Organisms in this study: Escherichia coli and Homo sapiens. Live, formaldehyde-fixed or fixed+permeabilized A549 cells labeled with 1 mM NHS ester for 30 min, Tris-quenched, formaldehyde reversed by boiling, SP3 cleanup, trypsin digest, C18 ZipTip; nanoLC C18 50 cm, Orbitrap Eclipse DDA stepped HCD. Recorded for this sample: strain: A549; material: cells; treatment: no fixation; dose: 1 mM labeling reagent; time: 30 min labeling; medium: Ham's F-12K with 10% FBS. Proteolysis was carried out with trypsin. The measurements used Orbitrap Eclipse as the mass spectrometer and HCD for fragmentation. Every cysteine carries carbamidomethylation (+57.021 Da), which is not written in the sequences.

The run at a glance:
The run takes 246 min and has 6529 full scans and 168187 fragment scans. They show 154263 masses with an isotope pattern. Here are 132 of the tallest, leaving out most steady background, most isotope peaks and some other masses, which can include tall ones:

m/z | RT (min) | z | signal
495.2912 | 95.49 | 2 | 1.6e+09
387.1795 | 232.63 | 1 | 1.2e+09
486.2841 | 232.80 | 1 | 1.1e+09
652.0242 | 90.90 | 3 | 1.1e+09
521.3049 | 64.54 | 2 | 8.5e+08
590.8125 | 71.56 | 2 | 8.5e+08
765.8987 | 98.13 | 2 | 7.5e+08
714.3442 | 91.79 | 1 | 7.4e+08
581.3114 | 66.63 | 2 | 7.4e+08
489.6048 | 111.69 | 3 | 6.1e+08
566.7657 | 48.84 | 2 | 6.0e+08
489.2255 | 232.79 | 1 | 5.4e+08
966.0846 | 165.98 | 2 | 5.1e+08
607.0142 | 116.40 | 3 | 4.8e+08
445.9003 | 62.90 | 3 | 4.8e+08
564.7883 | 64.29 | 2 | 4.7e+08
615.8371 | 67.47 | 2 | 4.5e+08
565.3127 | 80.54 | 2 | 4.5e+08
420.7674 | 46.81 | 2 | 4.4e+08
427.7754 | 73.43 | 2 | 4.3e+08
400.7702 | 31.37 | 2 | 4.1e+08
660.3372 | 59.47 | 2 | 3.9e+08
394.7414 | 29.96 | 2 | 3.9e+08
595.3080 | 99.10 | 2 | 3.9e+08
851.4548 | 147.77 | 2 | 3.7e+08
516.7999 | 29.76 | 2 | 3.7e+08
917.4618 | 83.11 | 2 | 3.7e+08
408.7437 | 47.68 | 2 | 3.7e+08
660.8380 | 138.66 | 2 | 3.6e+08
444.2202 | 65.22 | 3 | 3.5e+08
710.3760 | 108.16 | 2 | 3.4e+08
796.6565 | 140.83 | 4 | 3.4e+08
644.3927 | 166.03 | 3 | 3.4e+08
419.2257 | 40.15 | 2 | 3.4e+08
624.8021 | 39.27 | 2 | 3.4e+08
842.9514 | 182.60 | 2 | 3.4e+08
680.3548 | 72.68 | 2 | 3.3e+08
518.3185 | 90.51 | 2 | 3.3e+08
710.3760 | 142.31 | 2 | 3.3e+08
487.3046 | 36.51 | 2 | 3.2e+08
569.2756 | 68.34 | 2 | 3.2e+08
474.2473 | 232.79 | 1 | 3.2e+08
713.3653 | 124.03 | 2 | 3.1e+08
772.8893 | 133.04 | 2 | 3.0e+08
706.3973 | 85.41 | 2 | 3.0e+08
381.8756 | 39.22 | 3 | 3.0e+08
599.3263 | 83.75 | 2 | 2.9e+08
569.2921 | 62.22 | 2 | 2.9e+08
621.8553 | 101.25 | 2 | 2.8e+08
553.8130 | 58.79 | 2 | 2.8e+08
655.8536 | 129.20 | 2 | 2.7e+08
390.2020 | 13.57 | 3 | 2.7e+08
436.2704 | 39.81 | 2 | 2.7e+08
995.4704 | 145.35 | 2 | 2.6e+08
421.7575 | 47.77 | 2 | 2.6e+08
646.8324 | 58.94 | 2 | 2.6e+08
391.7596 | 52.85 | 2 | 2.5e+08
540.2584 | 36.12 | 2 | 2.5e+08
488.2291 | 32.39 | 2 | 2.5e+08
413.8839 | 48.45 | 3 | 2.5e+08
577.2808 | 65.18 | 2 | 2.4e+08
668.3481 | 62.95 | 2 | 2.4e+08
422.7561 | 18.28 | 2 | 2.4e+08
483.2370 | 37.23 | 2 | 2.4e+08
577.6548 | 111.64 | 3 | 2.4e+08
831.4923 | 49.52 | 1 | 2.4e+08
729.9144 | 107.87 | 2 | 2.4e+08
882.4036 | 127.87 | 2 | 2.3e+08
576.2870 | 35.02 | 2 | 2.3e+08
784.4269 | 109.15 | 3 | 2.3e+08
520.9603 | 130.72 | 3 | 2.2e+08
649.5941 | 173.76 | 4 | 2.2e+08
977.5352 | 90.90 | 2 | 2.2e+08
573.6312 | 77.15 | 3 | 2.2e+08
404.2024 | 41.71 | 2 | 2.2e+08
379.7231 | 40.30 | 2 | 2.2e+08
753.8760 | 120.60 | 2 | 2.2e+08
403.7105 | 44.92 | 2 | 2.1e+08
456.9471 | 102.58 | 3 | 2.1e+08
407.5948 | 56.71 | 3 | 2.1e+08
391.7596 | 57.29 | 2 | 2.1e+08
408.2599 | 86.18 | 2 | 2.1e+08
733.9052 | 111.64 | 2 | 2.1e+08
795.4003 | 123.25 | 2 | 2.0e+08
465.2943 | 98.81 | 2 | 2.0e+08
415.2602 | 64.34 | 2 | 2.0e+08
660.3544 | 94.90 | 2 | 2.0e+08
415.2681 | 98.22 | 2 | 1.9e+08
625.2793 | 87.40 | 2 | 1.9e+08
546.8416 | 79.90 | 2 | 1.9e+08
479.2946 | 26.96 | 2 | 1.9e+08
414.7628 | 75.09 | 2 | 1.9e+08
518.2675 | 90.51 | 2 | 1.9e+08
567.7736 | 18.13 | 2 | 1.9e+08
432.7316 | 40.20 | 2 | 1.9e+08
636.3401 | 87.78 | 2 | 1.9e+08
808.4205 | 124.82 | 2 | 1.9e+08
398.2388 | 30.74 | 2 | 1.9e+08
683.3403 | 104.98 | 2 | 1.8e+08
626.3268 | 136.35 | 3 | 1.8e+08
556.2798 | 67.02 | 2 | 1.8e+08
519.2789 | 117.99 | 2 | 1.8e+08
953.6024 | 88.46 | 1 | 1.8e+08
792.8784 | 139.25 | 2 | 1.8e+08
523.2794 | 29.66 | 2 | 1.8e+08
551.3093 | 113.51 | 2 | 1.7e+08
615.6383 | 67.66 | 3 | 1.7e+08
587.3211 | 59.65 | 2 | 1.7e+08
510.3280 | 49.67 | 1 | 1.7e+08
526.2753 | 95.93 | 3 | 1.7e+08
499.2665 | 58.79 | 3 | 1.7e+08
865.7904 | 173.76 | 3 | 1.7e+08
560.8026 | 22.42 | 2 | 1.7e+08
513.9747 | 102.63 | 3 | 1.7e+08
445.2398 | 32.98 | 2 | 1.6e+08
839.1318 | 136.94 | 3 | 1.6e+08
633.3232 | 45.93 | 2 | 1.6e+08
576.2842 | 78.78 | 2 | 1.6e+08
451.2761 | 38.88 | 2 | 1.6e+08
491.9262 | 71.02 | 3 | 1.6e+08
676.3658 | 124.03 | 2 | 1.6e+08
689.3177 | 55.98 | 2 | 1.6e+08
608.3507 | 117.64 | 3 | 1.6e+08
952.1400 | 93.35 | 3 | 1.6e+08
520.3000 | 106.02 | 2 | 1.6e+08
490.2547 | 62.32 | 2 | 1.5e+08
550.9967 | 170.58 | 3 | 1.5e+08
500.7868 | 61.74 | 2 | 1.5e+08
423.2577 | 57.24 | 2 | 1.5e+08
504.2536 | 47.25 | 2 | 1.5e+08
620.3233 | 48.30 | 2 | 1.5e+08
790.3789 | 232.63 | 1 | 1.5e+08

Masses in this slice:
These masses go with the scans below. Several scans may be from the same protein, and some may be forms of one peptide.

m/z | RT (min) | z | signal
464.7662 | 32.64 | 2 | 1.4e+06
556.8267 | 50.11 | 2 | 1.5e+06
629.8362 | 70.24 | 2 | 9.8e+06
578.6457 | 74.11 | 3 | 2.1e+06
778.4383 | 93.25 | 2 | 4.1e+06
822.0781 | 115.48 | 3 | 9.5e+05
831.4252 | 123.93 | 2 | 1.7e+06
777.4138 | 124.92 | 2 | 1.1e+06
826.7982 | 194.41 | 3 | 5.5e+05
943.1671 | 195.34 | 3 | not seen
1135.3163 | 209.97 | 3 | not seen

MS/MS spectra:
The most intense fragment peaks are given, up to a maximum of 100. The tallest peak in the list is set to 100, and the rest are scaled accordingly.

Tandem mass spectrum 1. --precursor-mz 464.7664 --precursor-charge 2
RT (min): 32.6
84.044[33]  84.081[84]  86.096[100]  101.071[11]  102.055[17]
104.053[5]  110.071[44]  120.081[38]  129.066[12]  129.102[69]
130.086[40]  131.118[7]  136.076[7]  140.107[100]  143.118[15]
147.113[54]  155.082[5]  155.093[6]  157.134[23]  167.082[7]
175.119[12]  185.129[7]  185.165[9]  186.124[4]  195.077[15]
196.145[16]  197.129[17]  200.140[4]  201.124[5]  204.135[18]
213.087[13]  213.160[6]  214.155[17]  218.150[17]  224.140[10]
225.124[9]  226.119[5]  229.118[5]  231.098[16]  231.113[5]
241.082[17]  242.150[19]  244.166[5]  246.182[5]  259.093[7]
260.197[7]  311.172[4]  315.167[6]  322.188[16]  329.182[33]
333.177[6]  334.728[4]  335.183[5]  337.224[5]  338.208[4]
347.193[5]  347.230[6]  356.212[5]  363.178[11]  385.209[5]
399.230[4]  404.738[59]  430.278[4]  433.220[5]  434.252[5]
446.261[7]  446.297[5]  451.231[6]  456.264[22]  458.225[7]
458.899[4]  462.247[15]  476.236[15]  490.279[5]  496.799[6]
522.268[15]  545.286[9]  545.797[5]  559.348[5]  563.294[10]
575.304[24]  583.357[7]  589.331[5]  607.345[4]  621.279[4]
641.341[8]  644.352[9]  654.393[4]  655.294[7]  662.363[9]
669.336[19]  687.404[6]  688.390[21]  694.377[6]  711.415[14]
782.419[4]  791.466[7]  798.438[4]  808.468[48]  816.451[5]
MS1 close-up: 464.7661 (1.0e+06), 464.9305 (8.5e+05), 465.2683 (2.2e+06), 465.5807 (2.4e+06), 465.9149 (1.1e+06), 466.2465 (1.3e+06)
Candidates, best first:
  HK(+56.03)EAFLK 90%
Peak assignments:
imm. L/I: 86.096
imm. K-NH3: 84.081
y1-H2O+: 129.102
y1+: 147.113
imm. H: 110.071
y1-NH3+: 130.086
imm. F: 120.081
imm. E-H2O: 84.044
b5+: 669.336
imm. E: 102.055
b2+: 322.188
b4+: 522.268
a5+: 641.341
y2+: 260.197
y6+: 791.466
b3+: 451.231
K(+56.03)EA internal: 385.209
y5-H2O+: 589.331
b3-H2O+: 433.220
b6+: 782.419
y5+: 607.345

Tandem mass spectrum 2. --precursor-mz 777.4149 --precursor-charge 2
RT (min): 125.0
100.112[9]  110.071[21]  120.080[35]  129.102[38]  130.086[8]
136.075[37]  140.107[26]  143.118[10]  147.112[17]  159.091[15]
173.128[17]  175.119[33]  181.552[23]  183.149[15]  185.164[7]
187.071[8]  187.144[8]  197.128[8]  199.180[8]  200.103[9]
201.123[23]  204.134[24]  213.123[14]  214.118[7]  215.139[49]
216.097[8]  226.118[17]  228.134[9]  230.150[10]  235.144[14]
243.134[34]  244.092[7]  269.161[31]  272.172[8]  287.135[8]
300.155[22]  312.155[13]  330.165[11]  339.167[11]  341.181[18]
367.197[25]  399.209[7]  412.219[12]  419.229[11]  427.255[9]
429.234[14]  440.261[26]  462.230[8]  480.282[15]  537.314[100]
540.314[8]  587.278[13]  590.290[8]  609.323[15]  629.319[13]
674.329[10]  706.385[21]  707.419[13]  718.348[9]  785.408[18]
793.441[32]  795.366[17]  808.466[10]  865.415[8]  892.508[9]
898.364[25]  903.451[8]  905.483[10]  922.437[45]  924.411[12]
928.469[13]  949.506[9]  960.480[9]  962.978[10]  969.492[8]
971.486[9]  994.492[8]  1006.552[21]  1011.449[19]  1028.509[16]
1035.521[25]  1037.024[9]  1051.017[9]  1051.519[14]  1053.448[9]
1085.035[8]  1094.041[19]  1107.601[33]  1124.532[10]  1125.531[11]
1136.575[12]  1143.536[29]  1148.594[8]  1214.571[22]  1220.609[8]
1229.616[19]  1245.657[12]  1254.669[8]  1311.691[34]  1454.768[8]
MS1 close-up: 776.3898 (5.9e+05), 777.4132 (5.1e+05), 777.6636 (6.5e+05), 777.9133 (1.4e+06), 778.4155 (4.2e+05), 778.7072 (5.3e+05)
Candidates, best first:
  IEGFTNVK(+56.03)ELYGK 90%
Peak assignments:
a2+: 215.139
y1-H2O+: 129.102
imm. Y: 136.075
imm. F: 120.080
b2+: 243.134
y11+: 1311.691
y9+: 1107.601
y6+: 793.441
y3+: 367.197
y2+: 204.134
b3+: 300.155
y8+: 1006.552
y1+: 147.112
y4+: 480.282
y5+: 609.323
b8-NH3+: 928.469
y7+: 892.508
K(+56.03)EL internal: 427.255
FTNV internal: 462.230
y10+: 1254.669
y1-NH3+: 130.086

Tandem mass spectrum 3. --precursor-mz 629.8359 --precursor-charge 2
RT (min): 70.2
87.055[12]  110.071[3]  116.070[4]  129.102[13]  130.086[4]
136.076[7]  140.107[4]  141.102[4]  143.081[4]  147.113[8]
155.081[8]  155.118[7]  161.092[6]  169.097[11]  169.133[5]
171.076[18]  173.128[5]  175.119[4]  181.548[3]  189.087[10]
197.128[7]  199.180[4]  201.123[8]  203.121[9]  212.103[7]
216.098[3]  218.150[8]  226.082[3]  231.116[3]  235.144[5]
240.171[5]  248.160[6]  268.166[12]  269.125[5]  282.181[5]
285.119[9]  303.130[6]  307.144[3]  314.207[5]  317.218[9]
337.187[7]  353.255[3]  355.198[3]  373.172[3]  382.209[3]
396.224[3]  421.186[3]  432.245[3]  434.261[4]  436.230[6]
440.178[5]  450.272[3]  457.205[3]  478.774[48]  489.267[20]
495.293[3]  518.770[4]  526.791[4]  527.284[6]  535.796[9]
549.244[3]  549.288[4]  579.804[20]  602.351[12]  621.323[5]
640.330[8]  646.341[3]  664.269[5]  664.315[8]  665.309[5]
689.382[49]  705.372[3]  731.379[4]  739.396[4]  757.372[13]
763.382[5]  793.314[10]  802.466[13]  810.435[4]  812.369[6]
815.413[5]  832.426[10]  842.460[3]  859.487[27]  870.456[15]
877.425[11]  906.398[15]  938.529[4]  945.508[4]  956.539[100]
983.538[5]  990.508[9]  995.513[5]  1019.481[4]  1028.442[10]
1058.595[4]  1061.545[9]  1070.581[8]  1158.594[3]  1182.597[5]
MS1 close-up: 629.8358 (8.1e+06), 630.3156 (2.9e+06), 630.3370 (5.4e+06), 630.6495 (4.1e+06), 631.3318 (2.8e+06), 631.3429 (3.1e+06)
Candidates, best first:
  STNPGISIGDVAK 99%
Peak assignments:
y10+: 956.539
y7+: 689.382
y10++: 478.774
y9+: 859.487
y5+: 489.267
b2-H2O+: 171.076
y8+: 802.466
y1-H2O+: 129.102
y6+: 602.351
imm. N: 87.055
PGI internal: 268.166
b2+: 189.087
b3-H2O+: 285.119
y11++: 535.796
y3+: 317.218
y11+: 1070.581
y2+: 218.150
y1+: 147.113
PG internal: 155.081
y2-NH3+: 201.123
NP internal: 212.103
y11-NH3++: 527.284
a2+: 161.092
b3+: 303.130
parent-NH3++: 621.323
ISI internal: 314.207
NPG internal: 269.125
b5-NH3+: 440.178
y10-H2O+: 938.529
y1-NH3+: 130.086
y11-H2O++: 526.791
PGIS internal: 355.198
b5+: 457.205
y4+: 432.245
TN internal: 216.098
NPGI internal: 382.209
SIGD internal: 373.172
y9-NH3+: 842.460
Probably co-isolated: KLEEEQIILEDQNCK, charge 3, m/z 630.32; its peaks: y2+ 307.144, y3+ 421.186, y4+ 549.244, y5+ 664.269, b6+ 757.372, y6+ 793.314, b7+ 870.456, y7+ 906.398, b8+ 983.538, y8+ 1019.481

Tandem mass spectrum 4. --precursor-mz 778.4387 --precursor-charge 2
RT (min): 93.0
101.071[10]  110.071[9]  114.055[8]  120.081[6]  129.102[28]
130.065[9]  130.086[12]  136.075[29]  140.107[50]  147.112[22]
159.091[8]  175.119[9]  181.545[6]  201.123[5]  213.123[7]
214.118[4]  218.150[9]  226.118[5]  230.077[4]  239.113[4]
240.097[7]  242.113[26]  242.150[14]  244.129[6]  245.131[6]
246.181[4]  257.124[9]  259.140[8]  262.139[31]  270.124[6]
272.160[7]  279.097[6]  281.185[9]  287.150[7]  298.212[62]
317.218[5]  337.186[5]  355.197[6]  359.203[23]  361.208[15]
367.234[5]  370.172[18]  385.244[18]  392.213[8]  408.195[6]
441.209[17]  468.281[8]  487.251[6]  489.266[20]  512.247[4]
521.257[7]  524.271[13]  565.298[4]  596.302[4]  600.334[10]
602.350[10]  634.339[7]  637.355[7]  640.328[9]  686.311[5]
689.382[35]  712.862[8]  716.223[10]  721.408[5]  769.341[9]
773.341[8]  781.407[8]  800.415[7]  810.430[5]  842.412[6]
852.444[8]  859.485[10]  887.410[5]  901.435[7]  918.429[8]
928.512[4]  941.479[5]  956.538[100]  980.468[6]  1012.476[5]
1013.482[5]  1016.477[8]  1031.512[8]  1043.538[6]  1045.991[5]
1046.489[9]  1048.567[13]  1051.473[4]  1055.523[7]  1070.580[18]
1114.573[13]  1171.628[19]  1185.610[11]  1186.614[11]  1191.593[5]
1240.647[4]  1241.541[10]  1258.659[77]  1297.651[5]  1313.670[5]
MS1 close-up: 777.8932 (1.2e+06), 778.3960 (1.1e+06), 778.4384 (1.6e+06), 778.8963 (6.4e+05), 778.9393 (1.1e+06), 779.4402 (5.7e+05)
Against scan 3, this peptide measures about 297.21 Da heavier. The peaks in common include scan 3's y2+, y3+, y5+, y6+, y7+, y9+, y10+ and y11+. Shifted by that mass: that scan's b3+ to 600.334 (b5+ here).
Candidates, best first:
  IK(+56.03)STNPGISIGDVAK 90%
Peak assignments:
y10+: 956.538
y13+: 1258.659
b2+: 298.212
y7+: 689.382
y1-H2O+: 129.102
y1+: 147.112
y5+: 489.266
y12+: 1171.628
TNPG internal: 370.172
y11+: 1070.580
b3+: 385.244
y1-NH3+: 130.086
y6+: 602.350
y9+: 859.485
b5+: 600.334
y2+: 218.150
b2-NH3+: 281.185
b4-H2O+: 468.281
K(+56.03)STN internal: 487.251
PGIS internal: 355.197
y3+: 317.218
y2-NH3+: 201.123
b3-H2O+: 367.234
y13-H2O+: 1240.647

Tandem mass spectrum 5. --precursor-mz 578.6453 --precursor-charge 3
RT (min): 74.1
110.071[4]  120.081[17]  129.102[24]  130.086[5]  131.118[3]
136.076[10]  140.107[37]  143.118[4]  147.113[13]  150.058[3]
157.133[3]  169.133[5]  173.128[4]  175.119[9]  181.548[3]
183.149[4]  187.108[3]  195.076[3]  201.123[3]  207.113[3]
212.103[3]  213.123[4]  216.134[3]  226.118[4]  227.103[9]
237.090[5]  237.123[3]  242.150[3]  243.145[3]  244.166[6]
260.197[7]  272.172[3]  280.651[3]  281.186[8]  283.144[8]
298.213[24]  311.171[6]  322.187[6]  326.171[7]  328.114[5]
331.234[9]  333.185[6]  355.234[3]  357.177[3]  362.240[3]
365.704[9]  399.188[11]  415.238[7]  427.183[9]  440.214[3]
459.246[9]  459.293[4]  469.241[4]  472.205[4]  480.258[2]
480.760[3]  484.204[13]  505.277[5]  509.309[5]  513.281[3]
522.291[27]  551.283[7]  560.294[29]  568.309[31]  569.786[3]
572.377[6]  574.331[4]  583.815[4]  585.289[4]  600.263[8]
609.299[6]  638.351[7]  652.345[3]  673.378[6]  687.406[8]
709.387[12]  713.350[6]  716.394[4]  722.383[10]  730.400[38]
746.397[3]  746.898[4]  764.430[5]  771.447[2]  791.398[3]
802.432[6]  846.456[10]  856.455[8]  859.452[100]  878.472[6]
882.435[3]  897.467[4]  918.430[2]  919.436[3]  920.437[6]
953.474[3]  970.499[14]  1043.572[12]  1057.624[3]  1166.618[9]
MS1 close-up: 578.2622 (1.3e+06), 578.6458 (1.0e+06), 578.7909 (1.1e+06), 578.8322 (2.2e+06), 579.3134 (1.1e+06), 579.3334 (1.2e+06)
Candidates, best first:
  KNPEVPVNFAEFSKK 99%
Peak assignments:
b5+: 568.309
PEVPV internal: 522.291
y1-H2O+: 129.102
imm. F: 120.081
y8+: 970.499
y1+: 147.113
y6+: 709.387
y10+: 1166.618
y7+: 856.455
PEV internal: 326.171
b5-NH3+: 551.283
y5+: 638.351
b6++: 333.185
b3-H2O+: 322.187
b8+: 878.472
PVN internal: 311.171
y4+: 509.309
b7+: 764.430
y1-NH3+: 130.086
b4+: 469.241
y10++: 583.815
b2-NH3+: 226.118
y13++ isotope: 746.898
y13++: 746.397
y8-NH3+: 953.474
b2+: 243.145
y3+: 362.240
NPEV internal: 440.214

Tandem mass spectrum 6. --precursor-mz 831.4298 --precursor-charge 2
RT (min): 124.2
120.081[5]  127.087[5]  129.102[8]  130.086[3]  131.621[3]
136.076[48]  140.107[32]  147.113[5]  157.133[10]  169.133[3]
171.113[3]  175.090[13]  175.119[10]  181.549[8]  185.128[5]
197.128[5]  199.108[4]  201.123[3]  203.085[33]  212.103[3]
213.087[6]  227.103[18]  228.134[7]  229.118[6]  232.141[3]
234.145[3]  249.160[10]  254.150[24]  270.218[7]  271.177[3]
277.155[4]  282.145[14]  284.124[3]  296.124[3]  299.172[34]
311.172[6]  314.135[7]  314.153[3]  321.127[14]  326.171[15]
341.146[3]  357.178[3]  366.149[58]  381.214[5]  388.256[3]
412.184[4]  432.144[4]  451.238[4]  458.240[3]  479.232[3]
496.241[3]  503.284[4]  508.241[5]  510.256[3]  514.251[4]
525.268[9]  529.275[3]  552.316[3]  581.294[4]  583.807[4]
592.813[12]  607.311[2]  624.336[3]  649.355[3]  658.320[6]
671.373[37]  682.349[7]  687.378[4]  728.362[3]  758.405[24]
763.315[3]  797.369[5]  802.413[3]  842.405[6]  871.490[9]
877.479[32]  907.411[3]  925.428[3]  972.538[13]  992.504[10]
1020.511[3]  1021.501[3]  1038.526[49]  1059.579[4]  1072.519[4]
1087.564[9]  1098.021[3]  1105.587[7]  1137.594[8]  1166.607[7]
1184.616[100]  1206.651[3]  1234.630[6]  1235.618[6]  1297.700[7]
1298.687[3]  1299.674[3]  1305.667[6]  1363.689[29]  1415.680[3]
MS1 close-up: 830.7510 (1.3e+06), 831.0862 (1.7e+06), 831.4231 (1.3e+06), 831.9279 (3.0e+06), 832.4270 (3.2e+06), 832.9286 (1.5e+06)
Candidates, best first:
  K(+56.03)NPEVPVNFAEFSK 90%
Peak assignments:
y9+: 1038.526
b2+: 299.172
y12+: 1363.689
PEV internal: 326.171
b2-NH3+: 282.145
a1+: 157.133
b4+: 525.268
y1-H2O+: 129.102
y10+: 1137.594
y12++: 682.349
PVNFAE internal: 658.320
PVN internal: 311.172
y7+: 842.405
y1+: 147.113
y3+: 381.214
imm. F: 120.081
b4-NH3+: 508.241
y5+: 581.294
y4+: 510.256
b5+: 624.336
y1-NH3+: 130.086
a2+: 271.177
y9-H2O+: 1020.511
PVNFA internal: 529.275
PVNF internal: 458.240
y6+: 728.362
NPE internal: 341.146
y2+: 234.145
y9-NH3+: 1021.501
b5-NH3+: 607.311

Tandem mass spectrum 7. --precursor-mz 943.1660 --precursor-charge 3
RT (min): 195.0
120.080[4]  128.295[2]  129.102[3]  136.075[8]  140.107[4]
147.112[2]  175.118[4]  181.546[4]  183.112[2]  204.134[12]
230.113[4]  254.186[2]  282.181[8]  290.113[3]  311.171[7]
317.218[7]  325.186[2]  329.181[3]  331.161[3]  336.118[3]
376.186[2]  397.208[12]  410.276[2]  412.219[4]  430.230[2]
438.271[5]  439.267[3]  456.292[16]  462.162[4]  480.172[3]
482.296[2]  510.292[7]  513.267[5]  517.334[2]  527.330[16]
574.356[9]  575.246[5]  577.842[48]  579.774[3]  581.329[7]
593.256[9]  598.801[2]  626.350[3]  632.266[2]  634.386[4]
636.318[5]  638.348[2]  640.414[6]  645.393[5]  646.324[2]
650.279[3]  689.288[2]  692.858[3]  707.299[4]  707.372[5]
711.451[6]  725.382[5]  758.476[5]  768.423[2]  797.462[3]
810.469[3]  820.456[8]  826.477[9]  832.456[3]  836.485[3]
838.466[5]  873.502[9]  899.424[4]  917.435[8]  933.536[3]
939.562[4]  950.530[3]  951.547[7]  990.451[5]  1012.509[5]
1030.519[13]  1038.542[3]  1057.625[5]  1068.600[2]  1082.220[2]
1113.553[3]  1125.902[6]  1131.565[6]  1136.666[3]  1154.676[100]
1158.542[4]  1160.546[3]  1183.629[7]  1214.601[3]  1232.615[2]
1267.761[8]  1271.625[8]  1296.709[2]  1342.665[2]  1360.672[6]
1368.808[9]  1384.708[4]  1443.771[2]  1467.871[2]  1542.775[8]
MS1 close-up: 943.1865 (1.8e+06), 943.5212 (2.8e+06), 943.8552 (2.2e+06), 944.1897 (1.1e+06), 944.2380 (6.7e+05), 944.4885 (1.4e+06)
Candidates, best first: no confident match

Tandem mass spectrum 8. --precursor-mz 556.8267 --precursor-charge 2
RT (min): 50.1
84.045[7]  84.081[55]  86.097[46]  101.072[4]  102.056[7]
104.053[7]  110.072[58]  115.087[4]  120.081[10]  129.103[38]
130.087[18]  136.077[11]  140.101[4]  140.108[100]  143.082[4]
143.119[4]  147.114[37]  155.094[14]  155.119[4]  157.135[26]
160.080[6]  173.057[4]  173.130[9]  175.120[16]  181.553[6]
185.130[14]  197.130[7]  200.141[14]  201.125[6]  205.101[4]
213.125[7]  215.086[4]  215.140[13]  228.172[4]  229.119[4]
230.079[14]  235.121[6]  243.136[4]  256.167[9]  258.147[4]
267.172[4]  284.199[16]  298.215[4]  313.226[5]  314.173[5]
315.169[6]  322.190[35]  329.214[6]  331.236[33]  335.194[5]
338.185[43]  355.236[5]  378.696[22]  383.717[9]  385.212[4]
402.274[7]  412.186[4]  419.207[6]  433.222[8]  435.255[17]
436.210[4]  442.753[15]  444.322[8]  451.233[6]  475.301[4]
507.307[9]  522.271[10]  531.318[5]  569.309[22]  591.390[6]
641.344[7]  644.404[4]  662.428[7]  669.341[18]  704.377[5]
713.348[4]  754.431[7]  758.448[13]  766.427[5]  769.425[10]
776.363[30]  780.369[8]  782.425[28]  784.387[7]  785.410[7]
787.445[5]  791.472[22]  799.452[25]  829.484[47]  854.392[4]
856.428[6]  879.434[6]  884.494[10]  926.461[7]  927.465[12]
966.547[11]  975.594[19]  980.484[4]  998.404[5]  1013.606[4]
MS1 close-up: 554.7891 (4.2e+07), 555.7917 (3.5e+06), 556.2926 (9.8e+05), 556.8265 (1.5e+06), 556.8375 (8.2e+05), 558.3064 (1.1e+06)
Relative to scan 1, this peptide measures about 184.12 Da heavier. The peaks in common include scan 1's b2+, b3+, b4+, b5+, b6+ and y1+. Moved by the same mass: scan 1's y2+ to 444.322 (y3+ here), y5+ to 791.472 (y6+ here), y6+ to 975.594 (y7+ here).
Candidates, best first:
  HK(+56.03)EAFLK(+56.03)K 90%
Peak assignments:
imm. H: 110.072
imm. K-NH3: 84.081
imm. L/I: 86.097
y1-H2O+: 129.103
y1+: 147.114
b2+: 322.190
y2+: 331.236
b6+: 782.425
y6+: 791.472
y7+: 975.594
y1-NH3+: 130.087
b5+: 669.341
b7+: 966.547
b4+: 522.271
imm. F: 120.081
b3-H2O+: 433.222
y3+: 444.322
y5+: 662.428
imm. E: 102.056
imm. E-H2O: 84.045
a6+: 754.431
a5+: 641.344
b3+: 451.233
y4+: 591.390
y2-H2O+: 313.226
K(+56.03)EA internal: 385.212

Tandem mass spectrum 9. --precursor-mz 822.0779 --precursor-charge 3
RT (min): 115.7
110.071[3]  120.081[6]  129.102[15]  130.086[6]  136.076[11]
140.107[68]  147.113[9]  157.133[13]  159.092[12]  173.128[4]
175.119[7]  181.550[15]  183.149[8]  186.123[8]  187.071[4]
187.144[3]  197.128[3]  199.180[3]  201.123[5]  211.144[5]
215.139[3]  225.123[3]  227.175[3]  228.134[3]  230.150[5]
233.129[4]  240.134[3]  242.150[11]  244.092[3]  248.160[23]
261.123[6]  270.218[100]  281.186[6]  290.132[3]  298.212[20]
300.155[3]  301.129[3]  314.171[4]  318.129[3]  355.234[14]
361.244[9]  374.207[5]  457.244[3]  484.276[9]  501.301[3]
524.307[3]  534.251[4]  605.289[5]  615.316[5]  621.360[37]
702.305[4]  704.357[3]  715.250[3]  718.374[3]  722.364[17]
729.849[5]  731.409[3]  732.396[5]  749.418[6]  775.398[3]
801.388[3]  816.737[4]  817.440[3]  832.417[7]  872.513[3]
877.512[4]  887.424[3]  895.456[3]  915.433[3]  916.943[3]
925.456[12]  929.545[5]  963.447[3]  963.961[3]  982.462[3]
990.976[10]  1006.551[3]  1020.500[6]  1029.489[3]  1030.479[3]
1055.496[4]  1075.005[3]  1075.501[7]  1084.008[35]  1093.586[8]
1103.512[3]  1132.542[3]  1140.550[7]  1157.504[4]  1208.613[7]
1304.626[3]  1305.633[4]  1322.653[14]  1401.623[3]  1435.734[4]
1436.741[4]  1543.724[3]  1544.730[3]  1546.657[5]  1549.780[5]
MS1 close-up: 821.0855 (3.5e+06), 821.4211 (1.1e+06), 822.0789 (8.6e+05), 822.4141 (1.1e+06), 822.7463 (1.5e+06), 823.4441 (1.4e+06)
Candidates, best first:
  K(+56.03)LGEMWNNLNDSEKQPYITK 90%
Peak assignments:
a2+: 270.218
y5+: 621.360
y18++: 1084.008
y2+: 248.160
b2+: 298.212
y1-H2O+: 129.102
y11+: 1322.653
b3+: 355.234
a1+: 157.133
y15++: 925.456
imm. W: 159.092
imm. Y: 136.076
y16++: 990.976
y3+: 361.244
y1+: 147.113
b4+: 484.276
y9+: 1093.586
y10+: 1208.613
y18-NH3++: 1075.501
y14++: 832.417
y19++: 1140.550
y1-NH3+: 130.086
PY internal: 261.123
y6+: 749.418
b2-NH3+: 281.186
y13+: 1549.780
y6-NH3+: 732.396
y2-H2O+: 230.150
PYI internal: 374.207
b5+: 615.316
y7+: 877.512
y12+ isotope: 1436.741
PY-CO internal: 233.129
GE internal: 187.071
y17++: 1055.496
y11-NH3+: 1305.633
y12+: 1435.734
b6+: 801.388
b7+: 915.433
y4+: 524.307
y16-NH3++: 982.462
b8+: 1029.489
MW-CO internal: 290.132
y18-H2O++: 1075.005
y6-H2O+: 731.409
y15-NH3++: 916.943
NL internal: 228.134
IT-CO internal: 187.144
y12++: 718.374
WN internal: 301.129
IT internal: 215.139
IT-H2O internal: 197.128
y8+: 1006.551
LGE internal: 300.155
y13++: 775.398
MW internal: 318.129

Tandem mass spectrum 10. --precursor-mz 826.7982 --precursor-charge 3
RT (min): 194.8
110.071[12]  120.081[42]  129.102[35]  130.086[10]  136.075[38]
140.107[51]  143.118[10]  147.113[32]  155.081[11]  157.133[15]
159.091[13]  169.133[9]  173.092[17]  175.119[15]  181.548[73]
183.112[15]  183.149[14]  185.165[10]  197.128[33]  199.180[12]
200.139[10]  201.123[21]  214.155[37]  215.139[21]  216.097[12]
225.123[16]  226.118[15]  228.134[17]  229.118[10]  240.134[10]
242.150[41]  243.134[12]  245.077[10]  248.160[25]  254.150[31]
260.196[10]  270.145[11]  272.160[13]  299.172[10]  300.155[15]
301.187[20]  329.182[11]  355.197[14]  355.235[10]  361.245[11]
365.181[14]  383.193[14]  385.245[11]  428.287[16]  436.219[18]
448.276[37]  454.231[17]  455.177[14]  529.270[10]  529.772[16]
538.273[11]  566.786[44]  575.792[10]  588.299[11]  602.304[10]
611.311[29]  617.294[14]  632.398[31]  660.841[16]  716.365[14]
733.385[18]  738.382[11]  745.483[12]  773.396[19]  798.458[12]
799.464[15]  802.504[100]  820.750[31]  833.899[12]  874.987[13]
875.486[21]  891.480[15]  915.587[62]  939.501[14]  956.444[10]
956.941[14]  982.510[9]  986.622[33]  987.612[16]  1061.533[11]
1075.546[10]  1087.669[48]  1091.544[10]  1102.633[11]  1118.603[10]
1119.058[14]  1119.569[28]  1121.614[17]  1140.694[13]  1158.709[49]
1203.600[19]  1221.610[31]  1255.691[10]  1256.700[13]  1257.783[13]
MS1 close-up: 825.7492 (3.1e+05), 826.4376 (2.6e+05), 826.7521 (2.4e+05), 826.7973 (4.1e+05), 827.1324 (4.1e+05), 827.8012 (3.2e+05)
Candidates, best first:
  QLGTAYVSATTGAVATALGLK(+56.03)SLTK 90%
Peak assignments:
y7+: 802.504
y8+: 915.587
y11+: 1158.709
y10+: 1087.669
b2+: 242.150
imm. Y: 136.075
a2+: 214.155
y4+: 448.276
y1-H2O+: 129.102
y9+: 986.622
y1+: 147.113
y5+: 632.398
LGT-H2O internal: 254.150
b13+: 1221.610
y2+: 248.160
b13-H2O+: 1203.600
b7+: 733.385
GAV internal: 228.134
b5-NH3+: 454.231
b2-NH3+: 225.123
b6-NH3+: 617.294
b7-NH3+: 716.365
b4-NH3+: 383.193
LGT internal: 272.160
y11-H2O+: 1140.694
y12+: 1257.783
y6+: 745.483
TGAV internal: 329.182
y3+: 361.245
LK(+56.03)S internal: 385.245
GLK(+56.03) internal: 355.235
y1-NH3+: 130.086
b11-H2O+: 1075.546
b3+: 299.172

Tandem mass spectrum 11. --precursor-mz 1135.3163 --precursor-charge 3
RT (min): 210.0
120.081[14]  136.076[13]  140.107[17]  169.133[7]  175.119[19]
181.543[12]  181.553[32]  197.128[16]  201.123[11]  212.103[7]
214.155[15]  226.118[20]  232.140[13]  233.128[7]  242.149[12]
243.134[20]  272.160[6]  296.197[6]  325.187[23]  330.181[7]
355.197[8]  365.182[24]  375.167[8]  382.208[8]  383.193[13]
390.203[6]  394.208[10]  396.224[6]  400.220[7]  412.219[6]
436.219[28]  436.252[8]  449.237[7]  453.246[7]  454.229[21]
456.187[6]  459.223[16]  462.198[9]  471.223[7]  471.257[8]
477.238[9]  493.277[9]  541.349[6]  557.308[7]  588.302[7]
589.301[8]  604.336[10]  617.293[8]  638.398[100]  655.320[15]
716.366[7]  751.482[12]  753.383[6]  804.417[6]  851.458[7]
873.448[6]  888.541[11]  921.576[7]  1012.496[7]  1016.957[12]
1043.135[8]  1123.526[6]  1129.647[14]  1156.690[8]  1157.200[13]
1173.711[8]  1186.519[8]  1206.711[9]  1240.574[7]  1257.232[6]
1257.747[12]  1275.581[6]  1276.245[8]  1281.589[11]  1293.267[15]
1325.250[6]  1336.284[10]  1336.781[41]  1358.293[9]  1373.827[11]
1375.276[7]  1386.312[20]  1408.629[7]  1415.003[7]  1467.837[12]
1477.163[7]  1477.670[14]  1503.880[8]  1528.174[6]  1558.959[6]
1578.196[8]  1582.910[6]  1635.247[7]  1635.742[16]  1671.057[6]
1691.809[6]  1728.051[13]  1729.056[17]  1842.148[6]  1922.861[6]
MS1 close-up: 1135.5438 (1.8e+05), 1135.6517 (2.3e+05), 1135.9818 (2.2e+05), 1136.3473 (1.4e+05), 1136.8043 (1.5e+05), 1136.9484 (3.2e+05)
Compared with scan 10, the neutral mass is about 925.55 Da heavier. The peaks in common include that scan's b2+. Moved by the same mass: that scan's y2+ to 1173.711 (y10+ here), y4+ to 1373.827 (y12+ here), y7+ to 1728.051 (y15+ here).
Candidates, best first:
  QLGTAYVSATTGAVATALGLK(+56.03)SLTK(+56.03)HLPPLVGR 85%
Peak assignments:
y6+: 638.398
b5-NH3+: 454.229
y1+: 175.119
y15+ isotope: 1729.056
a2+: 214.155
parent-NH3+++: 1129.647
y2+: 232.140
imm. Y: 136.076
b4-NH3+: 383.193
y15+: 1728.051
b2+: 242.149
y7+: 751.482
y12+: 1373.827
y8+: 888.541
y26++: 1336.284
y23++: 1206.711
b6-NH3+: 617.293
b5+: 471.257
b4-H2O+: 382.208
y10-NH3+: 1156.690
y10+: 1173.711
b5-H2O+: 453.246
b4+: 400.220
b7-NH3+: 716.366
y5+: 541.349
LGT internal: 272.160
b9-H2O+: 873.448

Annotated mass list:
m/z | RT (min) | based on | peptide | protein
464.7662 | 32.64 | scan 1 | HK(+56.03)EAFLK | DLST
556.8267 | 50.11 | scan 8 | HK(+56.03)EAFLK(+56.03)K | DLST
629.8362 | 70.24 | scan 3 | STNPGISIGDVAK | HMGB3
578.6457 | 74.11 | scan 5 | KNPEVPVNFAEFSKK | HMGB3
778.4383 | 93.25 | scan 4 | IK(+56.03)STNPGISIGDVAK | HMGB3
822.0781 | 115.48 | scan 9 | K(+56.03)LGEMWNNLNDSEKQPYITK | HMGB3
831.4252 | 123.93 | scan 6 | K(+56.03)NPEVPVNFAEFSK | HMGB3
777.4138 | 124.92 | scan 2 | IEGFTNVK(+56.03)ELYGK | GIPC1
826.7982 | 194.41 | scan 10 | QLGTAYVSATTGAVATALGLK(+56.03)SLTK | SFXN3
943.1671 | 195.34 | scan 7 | no label | -
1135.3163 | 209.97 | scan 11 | QLGTAYVSATTGAVATALGLK(+56.03)SLTK(+56.03)HLPPLVGR | SFXN3

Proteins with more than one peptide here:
- Scans 1 and 8: 2 peptides of Dihydrolipoyllysine-residue succinyltransferase component of 2-oxoglutarate dehydrogenase complex, mitochondrial (DLST, P36957). These scans cover residues 266-273 of its 453 residues.
- Scans 3, 4, 5, 6 and 9: 5 peptides of High mobility group protein B3 (HMGB3, O15347). These scans cover residues 30-44 and 111-145 of its 200 residues.
- Scans 10 and 11: 2 peptides of Sideroflexin-3 (SFXN3, Q9BWM7). These scans cover residues 145-177 of its 321 residues.